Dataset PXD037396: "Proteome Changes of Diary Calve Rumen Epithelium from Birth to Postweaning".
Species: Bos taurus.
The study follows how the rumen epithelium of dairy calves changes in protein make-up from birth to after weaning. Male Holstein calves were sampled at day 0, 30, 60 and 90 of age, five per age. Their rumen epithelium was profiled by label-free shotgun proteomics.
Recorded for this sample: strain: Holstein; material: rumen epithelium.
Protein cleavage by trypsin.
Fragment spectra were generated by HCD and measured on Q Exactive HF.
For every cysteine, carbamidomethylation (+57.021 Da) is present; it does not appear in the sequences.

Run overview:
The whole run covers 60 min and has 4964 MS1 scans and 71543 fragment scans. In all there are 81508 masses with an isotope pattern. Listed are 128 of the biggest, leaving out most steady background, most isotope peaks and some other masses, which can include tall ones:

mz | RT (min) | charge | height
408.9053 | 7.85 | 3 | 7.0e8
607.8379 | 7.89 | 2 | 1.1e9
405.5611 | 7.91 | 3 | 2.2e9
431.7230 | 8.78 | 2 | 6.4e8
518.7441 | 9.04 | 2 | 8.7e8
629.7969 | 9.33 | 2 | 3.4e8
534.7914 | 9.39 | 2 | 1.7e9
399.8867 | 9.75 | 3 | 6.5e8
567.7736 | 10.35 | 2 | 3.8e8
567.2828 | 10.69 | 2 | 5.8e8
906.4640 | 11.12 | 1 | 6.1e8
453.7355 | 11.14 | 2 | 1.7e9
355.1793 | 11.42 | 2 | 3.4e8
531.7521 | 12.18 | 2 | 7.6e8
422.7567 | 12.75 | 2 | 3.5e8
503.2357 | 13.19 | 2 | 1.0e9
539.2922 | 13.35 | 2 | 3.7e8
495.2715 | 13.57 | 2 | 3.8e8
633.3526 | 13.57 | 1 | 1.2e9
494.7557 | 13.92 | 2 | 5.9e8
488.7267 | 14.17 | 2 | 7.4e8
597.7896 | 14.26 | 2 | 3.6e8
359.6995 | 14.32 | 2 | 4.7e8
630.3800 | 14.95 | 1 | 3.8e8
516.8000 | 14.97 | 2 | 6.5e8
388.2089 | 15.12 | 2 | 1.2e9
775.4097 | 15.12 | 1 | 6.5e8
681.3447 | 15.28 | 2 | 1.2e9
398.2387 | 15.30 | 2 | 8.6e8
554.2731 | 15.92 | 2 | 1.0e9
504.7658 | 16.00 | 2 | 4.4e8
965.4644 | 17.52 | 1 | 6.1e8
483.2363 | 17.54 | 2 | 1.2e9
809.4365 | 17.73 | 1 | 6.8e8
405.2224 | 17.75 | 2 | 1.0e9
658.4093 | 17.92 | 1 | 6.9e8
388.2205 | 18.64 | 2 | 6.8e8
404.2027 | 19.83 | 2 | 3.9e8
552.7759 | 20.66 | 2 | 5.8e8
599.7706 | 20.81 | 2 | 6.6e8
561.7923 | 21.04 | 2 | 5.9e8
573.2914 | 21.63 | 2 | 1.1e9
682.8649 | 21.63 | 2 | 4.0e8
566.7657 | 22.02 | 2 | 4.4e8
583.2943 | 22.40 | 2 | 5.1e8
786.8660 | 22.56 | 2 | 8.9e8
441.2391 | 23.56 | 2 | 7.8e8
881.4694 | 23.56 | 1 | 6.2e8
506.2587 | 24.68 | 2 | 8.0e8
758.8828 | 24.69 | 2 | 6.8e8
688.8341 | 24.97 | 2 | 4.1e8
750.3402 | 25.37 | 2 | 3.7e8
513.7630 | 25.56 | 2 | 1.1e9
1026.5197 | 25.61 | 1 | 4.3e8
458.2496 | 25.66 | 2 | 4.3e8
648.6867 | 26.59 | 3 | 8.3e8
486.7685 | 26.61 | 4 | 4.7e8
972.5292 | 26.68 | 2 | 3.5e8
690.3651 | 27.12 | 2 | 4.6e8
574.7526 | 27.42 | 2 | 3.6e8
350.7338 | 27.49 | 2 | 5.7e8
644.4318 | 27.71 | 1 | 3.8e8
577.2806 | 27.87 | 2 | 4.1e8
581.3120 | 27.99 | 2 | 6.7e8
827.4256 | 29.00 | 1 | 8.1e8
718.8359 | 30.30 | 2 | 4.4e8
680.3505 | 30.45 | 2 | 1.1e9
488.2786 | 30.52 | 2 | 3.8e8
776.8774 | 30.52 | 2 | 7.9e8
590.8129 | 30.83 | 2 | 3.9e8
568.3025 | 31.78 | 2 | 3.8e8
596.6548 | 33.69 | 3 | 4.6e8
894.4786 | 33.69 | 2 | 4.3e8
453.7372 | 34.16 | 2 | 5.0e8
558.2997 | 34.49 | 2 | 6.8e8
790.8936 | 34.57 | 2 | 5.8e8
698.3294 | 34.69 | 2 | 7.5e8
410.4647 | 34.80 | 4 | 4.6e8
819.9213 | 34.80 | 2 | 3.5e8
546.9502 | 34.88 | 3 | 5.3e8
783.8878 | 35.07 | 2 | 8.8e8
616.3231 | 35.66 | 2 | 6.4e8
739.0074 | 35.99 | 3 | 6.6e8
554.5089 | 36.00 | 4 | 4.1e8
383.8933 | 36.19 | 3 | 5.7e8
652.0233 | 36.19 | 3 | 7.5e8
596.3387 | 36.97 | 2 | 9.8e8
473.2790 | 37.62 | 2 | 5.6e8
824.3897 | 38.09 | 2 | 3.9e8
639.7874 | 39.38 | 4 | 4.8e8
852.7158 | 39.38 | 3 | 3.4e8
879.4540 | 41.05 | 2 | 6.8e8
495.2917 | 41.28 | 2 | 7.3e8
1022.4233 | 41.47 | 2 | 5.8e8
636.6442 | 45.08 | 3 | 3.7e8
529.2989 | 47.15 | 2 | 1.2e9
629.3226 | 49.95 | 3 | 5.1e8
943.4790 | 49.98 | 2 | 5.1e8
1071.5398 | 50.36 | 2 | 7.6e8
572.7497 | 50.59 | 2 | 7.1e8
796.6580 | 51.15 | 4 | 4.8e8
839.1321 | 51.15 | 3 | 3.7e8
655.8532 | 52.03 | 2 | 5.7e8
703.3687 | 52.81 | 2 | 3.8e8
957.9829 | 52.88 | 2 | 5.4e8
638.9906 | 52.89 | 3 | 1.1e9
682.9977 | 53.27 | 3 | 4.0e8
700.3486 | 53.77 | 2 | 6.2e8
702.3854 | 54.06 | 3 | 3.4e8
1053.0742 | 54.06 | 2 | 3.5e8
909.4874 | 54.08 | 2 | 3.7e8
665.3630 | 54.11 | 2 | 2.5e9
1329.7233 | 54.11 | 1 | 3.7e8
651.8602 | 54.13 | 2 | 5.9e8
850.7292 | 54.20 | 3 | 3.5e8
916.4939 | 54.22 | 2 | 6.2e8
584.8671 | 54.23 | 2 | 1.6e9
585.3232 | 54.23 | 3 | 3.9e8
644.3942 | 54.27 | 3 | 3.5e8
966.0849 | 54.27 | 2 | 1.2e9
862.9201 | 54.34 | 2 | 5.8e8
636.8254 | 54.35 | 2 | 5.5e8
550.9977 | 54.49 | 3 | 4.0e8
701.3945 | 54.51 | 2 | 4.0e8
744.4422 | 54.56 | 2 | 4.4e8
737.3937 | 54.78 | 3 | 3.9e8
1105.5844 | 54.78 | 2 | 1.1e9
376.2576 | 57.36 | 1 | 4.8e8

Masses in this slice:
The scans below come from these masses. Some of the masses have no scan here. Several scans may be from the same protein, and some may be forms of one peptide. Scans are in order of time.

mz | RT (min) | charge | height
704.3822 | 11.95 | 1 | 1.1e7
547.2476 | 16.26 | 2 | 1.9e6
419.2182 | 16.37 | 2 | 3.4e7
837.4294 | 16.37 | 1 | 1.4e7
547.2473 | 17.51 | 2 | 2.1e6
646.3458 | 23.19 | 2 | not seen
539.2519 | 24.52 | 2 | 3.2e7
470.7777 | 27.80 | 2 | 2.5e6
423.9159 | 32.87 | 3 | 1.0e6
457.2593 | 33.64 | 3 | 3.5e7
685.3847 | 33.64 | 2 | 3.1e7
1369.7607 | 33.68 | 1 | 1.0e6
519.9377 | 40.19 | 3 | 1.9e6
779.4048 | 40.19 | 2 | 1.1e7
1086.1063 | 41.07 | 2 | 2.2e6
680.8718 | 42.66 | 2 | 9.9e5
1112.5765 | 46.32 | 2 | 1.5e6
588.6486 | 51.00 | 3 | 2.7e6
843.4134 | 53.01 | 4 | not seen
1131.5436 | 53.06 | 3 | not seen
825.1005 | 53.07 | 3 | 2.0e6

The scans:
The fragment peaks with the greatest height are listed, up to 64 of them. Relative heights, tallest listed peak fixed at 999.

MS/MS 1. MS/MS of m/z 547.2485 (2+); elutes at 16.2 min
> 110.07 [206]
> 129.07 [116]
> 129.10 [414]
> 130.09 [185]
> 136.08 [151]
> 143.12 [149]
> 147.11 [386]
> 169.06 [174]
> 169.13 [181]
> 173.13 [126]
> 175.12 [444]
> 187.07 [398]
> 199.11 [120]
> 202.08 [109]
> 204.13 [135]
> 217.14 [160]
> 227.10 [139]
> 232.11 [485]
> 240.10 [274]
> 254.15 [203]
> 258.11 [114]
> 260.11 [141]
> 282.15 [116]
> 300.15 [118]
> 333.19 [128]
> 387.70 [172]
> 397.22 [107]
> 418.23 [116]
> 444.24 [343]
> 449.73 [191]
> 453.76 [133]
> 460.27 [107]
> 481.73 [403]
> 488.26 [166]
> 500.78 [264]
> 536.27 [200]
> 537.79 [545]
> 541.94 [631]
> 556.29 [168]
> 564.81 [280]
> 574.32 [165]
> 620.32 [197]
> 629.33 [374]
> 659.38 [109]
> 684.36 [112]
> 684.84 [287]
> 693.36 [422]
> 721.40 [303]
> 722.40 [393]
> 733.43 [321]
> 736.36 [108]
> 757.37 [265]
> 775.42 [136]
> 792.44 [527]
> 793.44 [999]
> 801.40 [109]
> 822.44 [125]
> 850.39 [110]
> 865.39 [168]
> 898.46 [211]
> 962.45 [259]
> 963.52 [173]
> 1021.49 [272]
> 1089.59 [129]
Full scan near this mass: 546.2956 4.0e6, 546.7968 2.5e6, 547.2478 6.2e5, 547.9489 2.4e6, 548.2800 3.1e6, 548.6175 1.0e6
Peptide: MPEEM[+15.9949]LAEK [highly likely]
Interpreted peaks: y1-18 129.10; y8^2 481.73; y1 147.11; y8 962.45; y8-64^2 449.73; y1-17 130.09; y7 865.39; y7-64 801.40; y6 736.36; y4 460.27

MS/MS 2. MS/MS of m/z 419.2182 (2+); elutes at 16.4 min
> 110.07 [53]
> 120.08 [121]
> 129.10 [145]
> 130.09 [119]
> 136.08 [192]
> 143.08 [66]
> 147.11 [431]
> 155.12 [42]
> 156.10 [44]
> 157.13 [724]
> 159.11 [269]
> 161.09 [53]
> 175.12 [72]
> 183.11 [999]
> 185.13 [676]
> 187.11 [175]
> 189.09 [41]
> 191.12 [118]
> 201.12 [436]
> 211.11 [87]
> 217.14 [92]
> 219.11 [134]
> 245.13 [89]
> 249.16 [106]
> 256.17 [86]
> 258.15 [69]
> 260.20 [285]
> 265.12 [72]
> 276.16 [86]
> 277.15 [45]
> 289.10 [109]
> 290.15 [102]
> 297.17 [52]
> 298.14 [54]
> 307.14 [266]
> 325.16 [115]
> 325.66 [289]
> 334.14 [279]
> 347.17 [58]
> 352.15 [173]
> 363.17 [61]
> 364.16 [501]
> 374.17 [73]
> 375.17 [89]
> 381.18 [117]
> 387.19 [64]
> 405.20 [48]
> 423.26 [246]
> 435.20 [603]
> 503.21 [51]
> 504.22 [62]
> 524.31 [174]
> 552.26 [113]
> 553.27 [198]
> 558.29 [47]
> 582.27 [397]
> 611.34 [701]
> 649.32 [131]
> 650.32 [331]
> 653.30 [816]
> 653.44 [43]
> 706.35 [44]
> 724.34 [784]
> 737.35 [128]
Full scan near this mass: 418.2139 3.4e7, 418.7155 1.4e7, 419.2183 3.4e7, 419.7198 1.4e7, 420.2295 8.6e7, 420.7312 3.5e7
Peptide: IAAFAGCK [almost certain]
Interpreted peaks: y6 653.30; y7 724.34; a2 157.13; b2 185.13; y4 435.20; y3 364.16; y1 147.11; y5 582.27; y2 307.14; y1-18 129.10; int. AF 219.11; immonium F 120.08; y1-17 130.09; int. AF-28 191.12; int. AGC 289.10; int. AAF 290.15; b3 256.17; int. AA 143.08; int. AFAG 347.17

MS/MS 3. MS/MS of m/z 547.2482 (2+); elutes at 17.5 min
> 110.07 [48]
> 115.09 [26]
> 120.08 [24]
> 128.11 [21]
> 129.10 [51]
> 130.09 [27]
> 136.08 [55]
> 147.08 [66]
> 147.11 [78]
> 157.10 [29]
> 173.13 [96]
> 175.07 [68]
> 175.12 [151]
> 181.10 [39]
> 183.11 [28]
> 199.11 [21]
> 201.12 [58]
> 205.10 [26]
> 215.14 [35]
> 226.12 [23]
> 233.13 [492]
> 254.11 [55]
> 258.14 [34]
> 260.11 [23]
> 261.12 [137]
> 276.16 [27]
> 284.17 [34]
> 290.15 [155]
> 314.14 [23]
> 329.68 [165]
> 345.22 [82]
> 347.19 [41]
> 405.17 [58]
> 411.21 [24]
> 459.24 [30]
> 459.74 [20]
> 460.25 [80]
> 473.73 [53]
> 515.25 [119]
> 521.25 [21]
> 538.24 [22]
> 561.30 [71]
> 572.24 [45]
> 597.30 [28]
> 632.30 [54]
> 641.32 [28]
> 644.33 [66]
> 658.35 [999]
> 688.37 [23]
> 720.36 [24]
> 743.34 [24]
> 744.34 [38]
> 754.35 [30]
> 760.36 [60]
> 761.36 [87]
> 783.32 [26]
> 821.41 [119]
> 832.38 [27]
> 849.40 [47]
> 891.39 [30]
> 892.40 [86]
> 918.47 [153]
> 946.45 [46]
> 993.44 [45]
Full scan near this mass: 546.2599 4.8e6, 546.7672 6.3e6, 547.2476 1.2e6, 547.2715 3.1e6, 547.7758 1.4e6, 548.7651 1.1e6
Peptide: M[+15.9949]PEEMLAEK [highly likely]
Interpreted peaks: prec-64^2 515.25; y1 147.11; y8^2 473.73; y1-18 129.10; y7 849.40; y8 946.45; y3 347.19; b2-64 181.10; y2-18 258.14; b7-64 754.35; y1-17 130.09; y7-17 832.38; y2 276.16; y6 720.36; prec-18^2 538.24

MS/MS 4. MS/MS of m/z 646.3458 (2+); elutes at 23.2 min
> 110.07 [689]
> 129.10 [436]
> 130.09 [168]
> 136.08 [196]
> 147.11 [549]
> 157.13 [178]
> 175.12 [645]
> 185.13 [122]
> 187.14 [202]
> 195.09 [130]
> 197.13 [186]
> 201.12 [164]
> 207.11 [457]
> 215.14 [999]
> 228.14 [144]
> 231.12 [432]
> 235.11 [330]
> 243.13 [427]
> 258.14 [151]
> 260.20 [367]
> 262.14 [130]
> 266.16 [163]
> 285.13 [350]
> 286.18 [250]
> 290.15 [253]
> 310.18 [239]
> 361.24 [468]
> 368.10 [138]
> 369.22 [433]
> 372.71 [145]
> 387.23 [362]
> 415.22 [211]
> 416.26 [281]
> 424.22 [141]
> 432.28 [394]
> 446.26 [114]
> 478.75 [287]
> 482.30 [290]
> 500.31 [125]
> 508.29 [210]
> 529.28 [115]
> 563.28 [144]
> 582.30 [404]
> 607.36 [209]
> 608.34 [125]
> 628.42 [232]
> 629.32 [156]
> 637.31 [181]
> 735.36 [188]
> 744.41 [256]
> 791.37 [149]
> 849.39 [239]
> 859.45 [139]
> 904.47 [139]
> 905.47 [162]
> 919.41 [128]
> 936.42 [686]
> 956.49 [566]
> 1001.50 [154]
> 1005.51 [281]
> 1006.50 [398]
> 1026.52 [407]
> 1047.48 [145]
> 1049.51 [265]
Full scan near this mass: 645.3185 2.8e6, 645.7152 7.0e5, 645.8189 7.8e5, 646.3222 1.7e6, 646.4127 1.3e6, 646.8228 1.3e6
Peptide: KHGFDVALNYK [almost certain]
Interpreted peaks: immonium H 110.07; y1 147.11; y1-18 129.10; y9 1026.52; y10^2 582.30; y2 310.18; immonium Y 136.08; y1-17 130.09; b2 266.16; y3 424.22; y5 608.34

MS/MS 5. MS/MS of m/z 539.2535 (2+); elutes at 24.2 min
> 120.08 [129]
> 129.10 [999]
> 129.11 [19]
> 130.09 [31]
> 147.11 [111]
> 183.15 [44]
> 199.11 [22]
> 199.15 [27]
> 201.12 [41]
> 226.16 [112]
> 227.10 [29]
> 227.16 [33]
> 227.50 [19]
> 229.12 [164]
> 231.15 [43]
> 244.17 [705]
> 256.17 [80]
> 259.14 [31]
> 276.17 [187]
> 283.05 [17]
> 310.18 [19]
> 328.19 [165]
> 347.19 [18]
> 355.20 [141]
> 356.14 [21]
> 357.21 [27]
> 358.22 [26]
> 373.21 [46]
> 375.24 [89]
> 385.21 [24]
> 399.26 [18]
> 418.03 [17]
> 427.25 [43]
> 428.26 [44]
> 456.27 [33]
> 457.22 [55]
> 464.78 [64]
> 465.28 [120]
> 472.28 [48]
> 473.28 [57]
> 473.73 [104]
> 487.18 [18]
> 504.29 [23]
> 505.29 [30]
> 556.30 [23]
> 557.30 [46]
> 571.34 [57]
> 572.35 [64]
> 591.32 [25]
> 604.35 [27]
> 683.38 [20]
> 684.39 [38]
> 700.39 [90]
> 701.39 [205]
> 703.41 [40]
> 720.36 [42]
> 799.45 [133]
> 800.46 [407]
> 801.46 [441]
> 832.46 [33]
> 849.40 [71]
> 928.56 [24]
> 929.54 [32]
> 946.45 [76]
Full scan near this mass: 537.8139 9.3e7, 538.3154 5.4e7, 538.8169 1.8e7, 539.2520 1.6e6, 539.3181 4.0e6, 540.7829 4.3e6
Compared with scan 3, the neutral mass is about 15.99 Da lighter. Shared peaks include scan 3's y1, y3, y6, y7, y8 and y8^2.
Peptide: MPEEMLAEK [highly likely]
Interpreted peaks: y1-18 129.10; y1 147.11; y8^2 473.73; y8 946.45; y7 849.40; y6 720.36; y1-17 130.09; y5 591.32; y3 347.19; b4 487.18
Likely also present: FKVEVVEPK (2+, m/z 537.81): y2 244.17; b2 276.17; y3 373.21; y4 472.28; y5 571.34; y6 700.39; y7 799.45

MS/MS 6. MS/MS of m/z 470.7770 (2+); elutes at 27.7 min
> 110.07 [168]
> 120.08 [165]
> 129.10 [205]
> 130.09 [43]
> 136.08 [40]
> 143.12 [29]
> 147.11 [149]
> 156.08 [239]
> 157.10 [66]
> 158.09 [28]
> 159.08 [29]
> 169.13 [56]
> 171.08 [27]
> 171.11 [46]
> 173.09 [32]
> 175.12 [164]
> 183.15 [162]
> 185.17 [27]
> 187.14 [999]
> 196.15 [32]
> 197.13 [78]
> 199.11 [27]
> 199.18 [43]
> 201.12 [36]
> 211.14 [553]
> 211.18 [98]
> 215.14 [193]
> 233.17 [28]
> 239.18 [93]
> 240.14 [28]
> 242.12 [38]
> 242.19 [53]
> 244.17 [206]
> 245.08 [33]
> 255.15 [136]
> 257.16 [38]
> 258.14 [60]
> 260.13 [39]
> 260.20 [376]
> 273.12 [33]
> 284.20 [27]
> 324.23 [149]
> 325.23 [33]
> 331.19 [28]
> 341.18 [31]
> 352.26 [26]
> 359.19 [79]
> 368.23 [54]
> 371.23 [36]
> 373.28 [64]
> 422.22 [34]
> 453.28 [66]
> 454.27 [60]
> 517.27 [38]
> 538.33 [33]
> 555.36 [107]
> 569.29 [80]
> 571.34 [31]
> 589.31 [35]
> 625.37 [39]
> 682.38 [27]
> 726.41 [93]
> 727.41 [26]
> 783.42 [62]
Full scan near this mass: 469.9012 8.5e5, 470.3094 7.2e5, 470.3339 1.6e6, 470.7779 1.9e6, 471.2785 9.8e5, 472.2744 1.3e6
Peptide: TITSAVLVH [almost certain]
Interpreted peaks: a2 187.14; y1 156.08; b2 215.14; immonium H 110.07; y2 255.15; y7 726.41; int. TSAV 359.19; b2-18 197.13; int. SAV 258.14; y3 368.23; y6 625.37; int. TSA 260.13; int. TSA-18 242.12; int. SAVL 371.23; y5 538.33; int. SAV-18 240.14; int. AVL 284.20

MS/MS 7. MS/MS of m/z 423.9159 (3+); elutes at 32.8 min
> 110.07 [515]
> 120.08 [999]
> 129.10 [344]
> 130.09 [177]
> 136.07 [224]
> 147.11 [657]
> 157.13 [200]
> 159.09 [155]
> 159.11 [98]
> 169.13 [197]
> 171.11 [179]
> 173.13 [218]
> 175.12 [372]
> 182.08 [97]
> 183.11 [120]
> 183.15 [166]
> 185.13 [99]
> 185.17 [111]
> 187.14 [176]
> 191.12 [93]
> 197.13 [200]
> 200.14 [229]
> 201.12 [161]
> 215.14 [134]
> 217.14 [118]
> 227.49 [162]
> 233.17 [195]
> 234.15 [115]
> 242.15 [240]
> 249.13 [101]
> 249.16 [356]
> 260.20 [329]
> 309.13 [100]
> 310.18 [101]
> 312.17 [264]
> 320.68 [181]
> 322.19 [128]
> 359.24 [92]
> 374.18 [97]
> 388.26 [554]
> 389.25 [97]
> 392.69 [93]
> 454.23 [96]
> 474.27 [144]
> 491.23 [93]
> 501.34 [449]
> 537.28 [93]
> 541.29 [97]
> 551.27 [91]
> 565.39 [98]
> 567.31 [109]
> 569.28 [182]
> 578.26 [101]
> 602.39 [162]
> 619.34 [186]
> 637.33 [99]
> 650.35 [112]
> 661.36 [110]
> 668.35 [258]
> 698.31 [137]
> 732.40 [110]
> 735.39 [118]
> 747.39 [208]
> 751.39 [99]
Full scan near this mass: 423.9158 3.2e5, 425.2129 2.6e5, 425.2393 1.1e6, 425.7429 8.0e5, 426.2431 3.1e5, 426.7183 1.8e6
Peptide: FLHGNVTLGALK [almost certain]
Interpreted peaks: immonium F 120.08; y1 147.11; y4 388.26; immonium H 110.07; y5 501.34; y1-18 129.10; y2 260.20; b6 668.35; int. LGA 242.15; a2 233.17; b5 569.28; y1-17 130.09; y6 602.39; b6-18 650.35; int. HGN 309.13; b7-18 751.39; a5 541.29; b5-18 551.27

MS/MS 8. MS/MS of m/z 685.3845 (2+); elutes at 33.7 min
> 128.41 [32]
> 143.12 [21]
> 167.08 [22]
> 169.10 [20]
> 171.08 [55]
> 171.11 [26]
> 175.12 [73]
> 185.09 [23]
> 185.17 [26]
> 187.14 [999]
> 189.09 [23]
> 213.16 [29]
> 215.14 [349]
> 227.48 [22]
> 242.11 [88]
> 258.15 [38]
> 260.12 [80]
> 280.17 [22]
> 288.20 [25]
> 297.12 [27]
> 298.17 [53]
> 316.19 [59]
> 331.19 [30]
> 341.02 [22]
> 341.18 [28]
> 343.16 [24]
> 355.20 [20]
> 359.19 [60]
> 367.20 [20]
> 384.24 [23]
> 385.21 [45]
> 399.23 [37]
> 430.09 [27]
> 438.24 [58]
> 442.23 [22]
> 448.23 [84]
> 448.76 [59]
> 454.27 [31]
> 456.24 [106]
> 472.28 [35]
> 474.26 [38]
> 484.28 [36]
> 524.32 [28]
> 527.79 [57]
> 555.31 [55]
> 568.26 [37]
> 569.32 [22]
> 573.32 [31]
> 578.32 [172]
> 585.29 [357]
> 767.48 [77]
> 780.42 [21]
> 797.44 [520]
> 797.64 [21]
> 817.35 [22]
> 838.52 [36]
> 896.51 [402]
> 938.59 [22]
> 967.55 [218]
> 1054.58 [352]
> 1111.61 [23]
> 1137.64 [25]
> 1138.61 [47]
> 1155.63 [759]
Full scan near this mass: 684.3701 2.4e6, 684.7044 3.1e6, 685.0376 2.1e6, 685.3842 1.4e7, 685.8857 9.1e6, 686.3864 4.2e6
Against scan 6, this peptide measures about 429.22 Da heavier. Recurring here: that scan's b2. Moved by the same mass: scan 6's y1 to 585.29 (y4 here), y3 to 797.44 (y6 here), y5 to 967.55 (y8 here), y6 to 1054.58 (y9 here), y7 to 1155.63 (y10 here).
Peptide: TITSAVLVHCLR [almost certain]
Interpreted peaks: a2 187.14; y10 1155.63; y6 797.44; y7 896.51; y4 585.29; y9 1054.58; b2 215.14; y8 967.55; y10^2 578.32; b5-18 456.24; int. TSA-18 242.11; y3 448.23; int. TSA 260.12; y1 175.12; int. TSAV 359.19; y7^2 448.76; b3 316.19; y9^2 527.79; b6-18 555.31; int. TS-18 171.08; b3-18 298.17; y10-17 1138.61; b4-18 385.21; b5 474.26; y6^2 399.23; y4-17 568.26; y8^2 484.28; b6 573.32; int. VL 213.16; int. AV 171.11; int. VL-28 185.17; y2 288.20; int. TS 189.09; y10-18^2 569.32; y6-17 780.42; int. AV-28 143.12

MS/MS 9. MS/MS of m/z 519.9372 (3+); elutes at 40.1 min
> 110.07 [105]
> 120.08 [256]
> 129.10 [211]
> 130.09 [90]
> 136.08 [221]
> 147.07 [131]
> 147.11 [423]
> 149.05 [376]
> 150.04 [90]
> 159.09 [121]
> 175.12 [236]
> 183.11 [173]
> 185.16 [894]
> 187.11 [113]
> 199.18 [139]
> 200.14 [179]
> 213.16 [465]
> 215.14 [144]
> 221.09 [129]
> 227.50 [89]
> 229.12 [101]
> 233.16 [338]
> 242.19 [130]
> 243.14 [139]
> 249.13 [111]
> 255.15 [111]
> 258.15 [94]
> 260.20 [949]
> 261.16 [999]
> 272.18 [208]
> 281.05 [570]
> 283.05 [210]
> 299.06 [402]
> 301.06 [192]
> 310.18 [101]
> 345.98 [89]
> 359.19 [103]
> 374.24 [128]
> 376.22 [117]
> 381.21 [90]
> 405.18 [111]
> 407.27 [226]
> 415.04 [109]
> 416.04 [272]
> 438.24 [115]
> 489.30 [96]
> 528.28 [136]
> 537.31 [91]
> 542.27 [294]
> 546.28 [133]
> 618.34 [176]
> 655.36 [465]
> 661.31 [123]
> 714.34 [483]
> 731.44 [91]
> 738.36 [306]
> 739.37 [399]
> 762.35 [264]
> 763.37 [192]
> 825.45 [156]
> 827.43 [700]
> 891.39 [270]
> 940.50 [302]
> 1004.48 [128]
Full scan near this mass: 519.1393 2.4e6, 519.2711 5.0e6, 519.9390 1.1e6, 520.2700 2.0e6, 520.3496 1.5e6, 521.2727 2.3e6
Peptide: [-17.0265]-QKTEDELLEITQK [highly likely]
Interpreted peaks: y1 147.11; y1-18 129.10; y5 618.34; y3 376.22; b7-18^2 405.18; y3-17 359.19; y4 489.30; y2-17 258.15; y6 731.44; y1-17 130.09

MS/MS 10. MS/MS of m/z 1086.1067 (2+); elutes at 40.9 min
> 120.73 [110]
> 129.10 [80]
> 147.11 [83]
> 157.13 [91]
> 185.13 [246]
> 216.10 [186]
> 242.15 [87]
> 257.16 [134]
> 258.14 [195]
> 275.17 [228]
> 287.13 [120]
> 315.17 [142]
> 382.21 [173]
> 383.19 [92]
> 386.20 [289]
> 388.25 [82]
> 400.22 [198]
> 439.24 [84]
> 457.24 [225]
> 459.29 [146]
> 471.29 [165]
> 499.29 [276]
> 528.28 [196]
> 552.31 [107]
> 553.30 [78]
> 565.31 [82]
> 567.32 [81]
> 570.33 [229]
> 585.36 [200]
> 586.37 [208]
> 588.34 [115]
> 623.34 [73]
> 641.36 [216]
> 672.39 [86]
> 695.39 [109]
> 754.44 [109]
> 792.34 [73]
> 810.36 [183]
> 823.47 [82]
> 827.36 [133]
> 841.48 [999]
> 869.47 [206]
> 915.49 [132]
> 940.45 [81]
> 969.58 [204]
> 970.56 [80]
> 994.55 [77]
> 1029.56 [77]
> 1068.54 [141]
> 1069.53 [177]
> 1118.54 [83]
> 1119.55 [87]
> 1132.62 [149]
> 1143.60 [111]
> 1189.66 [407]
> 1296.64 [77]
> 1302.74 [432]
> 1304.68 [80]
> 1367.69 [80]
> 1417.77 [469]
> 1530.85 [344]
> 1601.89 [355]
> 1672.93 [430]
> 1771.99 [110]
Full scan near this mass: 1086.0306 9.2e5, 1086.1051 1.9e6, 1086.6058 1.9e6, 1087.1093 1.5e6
Peptide: IASQVAALDLGYKPGVEAIQK [almost certain]
Interpreted peaks: y8 841.48; y13 1417.77; y12 1302.74; y16 1672.93; y11 1189.66; y15 1601.89; y14 1530.85; int. ASQV 386.20; b5 499.29; b2 185.13; b6 570.33; y2 275.17; b7 641.36; b9 869.47; y9 969.58; b4 400.22; y2-17 258.14; int. SQ 216.10; b4-18 382.21; a5 471.29; y4 459.29; int. SQV 315.17; y2-18 257.16; int. ASQ 287.13; y5 588.34; y17 1771.99; b8 754.44; b6-18 552.31; b4-17 383.19; a2 157.13; int. IQ 242.15; y1 147.11; y3 388.25; y8-18 823.47; y1-18 129.10; b6-17 553.30; y20^2 1029.56; b7-18 623.34

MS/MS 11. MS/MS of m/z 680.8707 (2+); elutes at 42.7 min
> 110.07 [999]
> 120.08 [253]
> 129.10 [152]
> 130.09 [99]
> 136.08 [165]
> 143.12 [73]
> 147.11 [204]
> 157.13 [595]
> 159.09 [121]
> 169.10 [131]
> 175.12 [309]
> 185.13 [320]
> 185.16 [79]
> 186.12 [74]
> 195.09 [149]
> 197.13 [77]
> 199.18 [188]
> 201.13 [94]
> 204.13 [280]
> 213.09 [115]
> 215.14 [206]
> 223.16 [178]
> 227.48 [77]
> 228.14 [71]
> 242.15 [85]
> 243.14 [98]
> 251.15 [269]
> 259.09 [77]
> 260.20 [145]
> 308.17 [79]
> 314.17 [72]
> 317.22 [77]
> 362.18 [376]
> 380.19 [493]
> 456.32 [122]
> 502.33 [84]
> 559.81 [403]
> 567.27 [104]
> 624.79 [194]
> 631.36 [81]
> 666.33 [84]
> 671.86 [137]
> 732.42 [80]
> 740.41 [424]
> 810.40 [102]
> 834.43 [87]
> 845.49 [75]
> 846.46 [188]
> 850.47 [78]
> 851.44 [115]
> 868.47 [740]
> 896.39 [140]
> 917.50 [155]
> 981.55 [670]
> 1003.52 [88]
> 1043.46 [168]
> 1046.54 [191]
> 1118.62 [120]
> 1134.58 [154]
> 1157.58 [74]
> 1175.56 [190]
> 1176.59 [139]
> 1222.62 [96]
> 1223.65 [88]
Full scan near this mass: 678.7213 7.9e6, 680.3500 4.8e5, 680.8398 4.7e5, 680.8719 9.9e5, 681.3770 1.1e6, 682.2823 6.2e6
Peptide: ELHLQGFVVYR [almost certain]
Interpreted peaks: immonium H 110.07; y7 868.47; y8 981.55; b3 380.19; y6 740.41; y9^2 559.81; b3-18 362.18; y1 175.12; int. LH 251.15; immonium F 120.08; a2 215.14; int. LH-28 223.16; immonium Y 136.08; prec-18^2 671.86; y9 1118.62; y7-17 851.44; b2 243.14; int. LQ 242.15
Likely also present: HGICVVDDFLGK (2+, m/z 680.34): y1 147.11; b2 195.09; y2 204.13; b3 308.17; y3 317.22; b5 567.27; b8 896.39; b9 1043.46; y11 1222.62

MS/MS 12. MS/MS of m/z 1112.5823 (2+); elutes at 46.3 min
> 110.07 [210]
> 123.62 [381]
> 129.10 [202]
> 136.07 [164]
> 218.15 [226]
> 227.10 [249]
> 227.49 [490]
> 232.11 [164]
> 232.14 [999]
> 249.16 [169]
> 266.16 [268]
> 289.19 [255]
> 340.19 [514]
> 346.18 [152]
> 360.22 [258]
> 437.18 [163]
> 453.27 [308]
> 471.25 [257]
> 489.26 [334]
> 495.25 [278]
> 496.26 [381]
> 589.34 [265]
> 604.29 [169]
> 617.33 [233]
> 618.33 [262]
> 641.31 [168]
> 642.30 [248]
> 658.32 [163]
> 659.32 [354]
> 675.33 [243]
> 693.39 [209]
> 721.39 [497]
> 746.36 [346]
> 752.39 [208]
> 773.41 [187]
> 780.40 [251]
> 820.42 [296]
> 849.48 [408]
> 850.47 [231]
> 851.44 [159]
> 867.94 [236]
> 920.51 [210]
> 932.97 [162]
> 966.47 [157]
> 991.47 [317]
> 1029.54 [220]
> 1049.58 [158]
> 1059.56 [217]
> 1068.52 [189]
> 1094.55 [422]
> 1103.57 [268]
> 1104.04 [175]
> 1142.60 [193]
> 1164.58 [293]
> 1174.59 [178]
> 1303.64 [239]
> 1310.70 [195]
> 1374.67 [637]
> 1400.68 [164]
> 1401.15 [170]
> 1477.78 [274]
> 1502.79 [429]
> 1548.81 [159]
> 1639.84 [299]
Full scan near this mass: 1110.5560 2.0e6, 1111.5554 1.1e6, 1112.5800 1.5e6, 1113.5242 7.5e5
Peptide: VLEELHKAEDSLLAADEAAAK at M+1 [almost certain]
Interpreted peaks: y14 1374.67; b6 721.39; y15 1502.79; b7 849.48; y7-17+i 659.32; y8 746.36; y5 489.26; y16 1639.84; y16^2 820.42; b10 1164.58; b13 1477.78; int. HK 266.16; prec-17^2 1103.57; y4 360.22; b4 471.25; y3 289.19; y7 675.33; y13 1303.64; b16^2 867.94; y2 218.15; y11 1059.56; immonium H 110.07; b8 920.51; a6 693.39; y1-18 129.10; y12 1174.59; y6 604.29; y7-17 658.32; y18-17^2 932.97; b14 1548.81; b9 1049.58

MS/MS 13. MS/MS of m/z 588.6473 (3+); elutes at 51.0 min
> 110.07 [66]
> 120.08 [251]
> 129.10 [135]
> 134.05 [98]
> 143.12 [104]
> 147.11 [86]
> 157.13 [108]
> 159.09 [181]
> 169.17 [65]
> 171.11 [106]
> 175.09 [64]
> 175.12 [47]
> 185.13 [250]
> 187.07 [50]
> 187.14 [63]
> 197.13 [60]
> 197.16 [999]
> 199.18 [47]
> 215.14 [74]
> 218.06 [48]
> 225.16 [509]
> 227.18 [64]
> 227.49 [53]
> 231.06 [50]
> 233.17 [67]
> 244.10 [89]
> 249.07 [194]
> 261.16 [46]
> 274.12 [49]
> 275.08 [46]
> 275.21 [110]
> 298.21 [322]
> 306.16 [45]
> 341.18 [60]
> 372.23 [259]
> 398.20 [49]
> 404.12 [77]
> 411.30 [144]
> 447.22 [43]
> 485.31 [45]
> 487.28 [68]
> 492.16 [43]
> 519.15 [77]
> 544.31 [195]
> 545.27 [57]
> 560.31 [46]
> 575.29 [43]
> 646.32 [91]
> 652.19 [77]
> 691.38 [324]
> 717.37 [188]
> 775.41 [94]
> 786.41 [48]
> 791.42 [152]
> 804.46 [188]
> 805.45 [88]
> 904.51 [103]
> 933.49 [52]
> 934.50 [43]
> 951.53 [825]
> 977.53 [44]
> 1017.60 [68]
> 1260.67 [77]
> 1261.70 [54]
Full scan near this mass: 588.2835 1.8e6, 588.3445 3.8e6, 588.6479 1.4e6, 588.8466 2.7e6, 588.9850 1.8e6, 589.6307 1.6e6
Peptide: VAFWNELLSQEATKK [highly likely]
Interpreted peaks: immonium F 120.08; immonium W 159.09; y7 791.42; y1-18 129.10; y2 275.21; b2 171.11; a2 143.12; y8 904.51; y1 147.11; y11 1260.67; y9 1017.60

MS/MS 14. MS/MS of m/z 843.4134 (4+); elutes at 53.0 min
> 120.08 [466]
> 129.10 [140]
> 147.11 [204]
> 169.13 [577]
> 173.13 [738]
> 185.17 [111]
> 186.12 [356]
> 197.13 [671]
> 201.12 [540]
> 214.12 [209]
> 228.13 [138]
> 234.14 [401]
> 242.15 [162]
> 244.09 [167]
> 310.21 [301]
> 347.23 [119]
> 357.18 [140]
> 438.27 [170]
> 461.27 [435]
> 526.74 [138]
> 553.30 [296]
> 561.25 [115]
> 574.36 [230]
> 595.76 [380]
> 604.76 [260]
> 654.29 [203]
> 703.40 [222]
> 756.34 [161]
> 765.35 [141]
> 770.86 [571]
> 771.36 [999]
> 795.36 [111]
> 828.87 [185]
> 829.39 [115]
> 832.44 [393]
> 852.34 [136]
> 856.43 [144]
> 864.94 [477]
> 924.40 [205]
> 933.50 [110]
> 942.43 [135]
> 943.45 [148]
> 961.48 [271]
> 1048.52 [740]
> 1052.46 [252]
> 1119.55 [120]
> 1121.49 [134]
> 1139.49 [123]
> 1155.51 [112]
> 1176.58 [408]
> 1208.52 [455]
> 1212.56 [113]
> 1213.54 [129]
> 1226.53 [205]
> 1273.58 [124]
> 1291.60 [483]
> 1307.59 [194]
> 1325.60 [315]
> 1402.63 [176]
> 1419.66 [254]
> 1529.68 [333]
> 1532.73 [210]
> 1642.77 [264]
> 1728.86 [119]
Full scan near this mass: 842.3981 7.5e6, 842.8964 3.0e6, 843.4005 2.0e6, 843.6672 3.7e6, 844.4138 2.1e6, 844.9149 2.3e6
Peptide: TVIGDHGDEQSSVFGIPVLQDGASEEEINLSK [almost certain]
Interpreted peaks: y9 1048.52; a2 173.13; int. PV 197.13; int. PV-28 169.13; b2 201.12; y12 1291.60; y16^2 864.94; immonium F 120.08; b12-18 1208.52; y4 461.27; y11 1176.58; y2 234.14; y7 832.44; b15 1529.68; b13 1325.60; int. IPV 310.21; int. PVLQD 553.30; y8 961.48; b16 1642.77; b12-18^2 604.76; y13 1419.66; b10 1052.46; y5 574.36; y6 703.40; y14 1532.73; b9 924.40; b12 1226.53; y1 147.11; b13-18^2 654.29; b13-18 1307.59; y13-17 1402.63; int. PVLQ 438.27; int. QD 244.09; int. LQ 242.15; b15-18^2 756.34; y16-17^2 856.43; b15^2 765.35; int. LQD 357.18; y1-18 129.10; int. IN 228.13; b10^2 526.74; b11-18 1121.49; b11 1139.49; y10 1119.55; y3 347.23; y16 1728.86; b11-18^2 561.25; b8 795.36

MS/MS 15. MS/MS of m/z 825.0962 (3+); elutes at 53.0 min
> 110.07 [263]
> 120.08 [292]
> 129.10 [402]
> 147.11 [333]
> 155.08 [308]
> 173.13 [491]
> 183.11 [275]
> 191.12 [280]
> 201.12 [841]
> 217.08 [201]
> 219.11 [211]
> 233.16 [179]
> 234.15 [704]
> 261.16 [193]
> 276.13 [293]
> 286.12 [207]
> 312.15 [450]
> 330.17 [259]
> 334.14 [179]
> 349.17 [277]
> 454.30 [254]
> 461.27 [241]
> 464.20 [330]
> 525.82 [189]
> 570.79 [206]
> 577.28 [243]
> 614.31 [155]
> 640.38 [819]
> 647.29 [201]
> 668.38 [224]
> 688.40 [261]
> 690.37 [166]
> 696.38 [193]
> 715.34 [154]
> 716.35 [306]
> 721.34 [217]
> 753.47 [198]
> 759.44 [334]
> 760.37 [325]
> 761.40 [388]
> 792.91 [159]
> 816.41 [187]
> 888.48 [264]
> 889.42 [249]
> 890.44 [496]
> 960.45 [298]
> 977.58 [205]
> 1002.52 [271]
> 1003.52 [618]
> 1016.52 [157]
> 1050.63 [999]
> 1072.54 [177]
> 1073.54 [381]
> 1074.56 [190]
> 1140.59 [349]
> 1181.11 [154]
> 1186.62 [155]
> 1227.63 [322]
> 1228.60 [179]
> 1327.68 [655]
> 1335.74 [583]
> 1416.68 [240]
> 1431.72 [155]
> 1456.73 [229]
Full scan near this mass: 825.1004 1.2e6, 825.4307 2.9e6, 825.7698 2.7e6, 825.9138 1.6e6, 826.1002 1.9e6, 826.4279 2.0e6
Peptide: ISELDAFLKEPDLNEANLSNLK [almost certain]
Interpreted peaks: b2 201.12; y12 1327.68; a2 173.13; b3-18 312.15; y1-18 129.10; y7 759.44; y1 147.11; immonium F 120.08; b2-18 183.11; y9 1002.52; y8 888.48; y6 688.40; b3 330.17; y4 461.27; y13 1456.73; int. DAF 334.14; y14^2 792.91

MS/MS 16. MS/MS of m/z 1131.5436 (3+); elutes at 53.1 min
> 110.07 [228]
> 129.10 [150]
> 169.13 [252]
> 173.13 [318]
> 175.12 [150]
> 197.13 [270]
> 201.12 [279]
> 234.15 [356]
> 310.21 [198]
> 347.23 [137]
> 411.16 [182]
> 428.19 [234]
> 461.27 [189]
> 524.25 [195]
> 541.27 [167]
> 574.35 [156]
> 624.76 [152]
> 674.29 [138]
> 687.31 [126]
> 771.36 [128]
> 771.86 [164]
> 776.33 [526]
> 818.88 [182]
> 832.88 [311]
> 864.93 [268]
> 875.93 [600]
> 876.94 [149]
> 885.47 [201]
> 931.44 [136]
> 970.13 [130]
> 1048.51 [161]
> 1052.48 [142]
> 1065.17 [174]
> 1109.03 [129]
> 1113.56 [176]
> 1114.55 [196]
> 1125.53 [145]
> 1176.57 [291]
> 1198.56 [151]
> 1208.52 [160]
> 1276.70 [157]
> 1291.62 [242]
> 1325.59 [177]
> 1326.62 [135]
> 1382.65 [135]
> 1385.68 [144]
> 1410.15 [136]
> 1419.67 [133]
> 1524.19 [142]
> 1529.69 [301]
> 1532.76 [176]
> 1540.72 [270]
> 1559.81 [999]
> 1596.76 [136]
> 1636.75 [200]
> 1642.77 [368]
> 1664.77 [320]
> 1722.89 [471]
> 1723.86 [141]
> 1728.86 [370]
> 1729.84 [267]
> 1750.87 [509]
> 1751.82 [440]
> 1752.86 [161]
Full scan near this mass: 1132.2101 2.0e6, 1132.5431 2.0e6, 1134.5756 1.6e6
Peptide: TVIGDHGDEQSSVFGIPVLQDGASEEEINLSK + a sodium ion in place of a proton (+21.982 Da) (site open) [about even]
Interpreted peaks: b15^2 776.33; y16 1728.86; y2 234.15; b16 1664.77; a2 173.13; b16^2 832.88; y11 1176.57; b2 201.12; y16^2 864.93; y12 1291.62; immonium H 110.07; a16 1636.75; int. IPV 310.21; y4 461.27; y14 1532.76; y9 1048.51; y5 574.35; b12^2 624.76; y1-18 129.10; prec-18^3 1125.53; y26^2 1385.68; b13^2 674.29; y3 347.23; b27^2 1410.15; y30^2 1596.76; y13 1419.67; b21^2 1109.03

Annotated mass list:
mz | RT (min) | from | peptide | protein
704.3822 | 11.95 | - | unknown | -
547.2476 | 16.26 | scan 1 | MPEEM[+15.9949]LAEK | BREH1
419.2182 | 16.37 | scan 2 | IAAFAGCK | BREH1
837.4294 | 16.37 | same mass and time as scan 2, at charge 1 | IAAFAGCK | BREH1
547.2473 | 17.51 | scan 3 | M[+15.9949]PEEMLAEK | BREH1
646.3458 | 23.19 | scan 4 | KHGFDVALNYK | PTGR1
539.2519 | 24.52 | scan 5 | MPEEMLAEK | BREH1
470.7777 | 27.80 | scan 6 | TITSAVLVH | BREH1
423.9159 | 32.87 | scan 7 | FLHGNVTLGALK | UBL3
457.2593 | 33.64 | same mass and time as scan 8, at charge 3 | TITSAVLVHCLR | BREH1
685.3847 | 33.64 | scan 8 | TITSAVLVHCLR | BREH1
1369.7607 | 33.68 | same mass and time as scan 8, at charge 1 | TITSAVLVHCLR | BREH1
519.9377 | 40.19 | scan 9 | [-17.0265]-QKTEDELLEITQK | BREH1
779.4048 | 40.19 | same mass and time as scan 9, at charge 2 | [-17.0265]-QKTEDELLEITQK | BREH1
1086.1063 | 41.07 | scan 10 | IASQVAALDLGYKPGVEAIQK | NDUFS1
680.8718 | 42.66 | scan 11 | ELHLQGFVVYR | PTGR1
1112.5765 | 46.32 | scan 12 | VLEELHKAEDSLLAADEAAAK at M+1 | TPM1
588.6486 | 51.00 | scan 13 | VAFWNELLSQEATKK | BREH1
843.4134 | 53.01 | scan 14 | TVIGDHGDEQSSVFGIPVLQDGASEEEINLSK | BREH1
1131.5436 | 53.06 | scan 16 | TVIGDHGDEQSSVFGIPVLQDGASEEEINLSK with a sodium ion in place of a proton (+21.982 Da); the site is not settled (only a guess) | BREH1, if the peptide is right
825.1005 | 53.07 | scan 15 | ISELDAFLKEPDLNEANLSNLK | PSME1

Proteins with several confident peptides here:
- Scans 1, 2, 3, 5, 6, 8, 9, 13 and 14: 7 peptides of Carboxylic ester hydrolase (BREH1, Q5MYB8). These scans cover residues 267-299, 330-338, 461-492 and 542-556 of its 565 residues. Scan 16 may belong here too.
- Scans 4 and 11: 2 peptides of Prostaglandin reductase 1 (PTGR1, Q3SZJ4). These scans cover residues 184-194 and 264-274 of its 329 residues.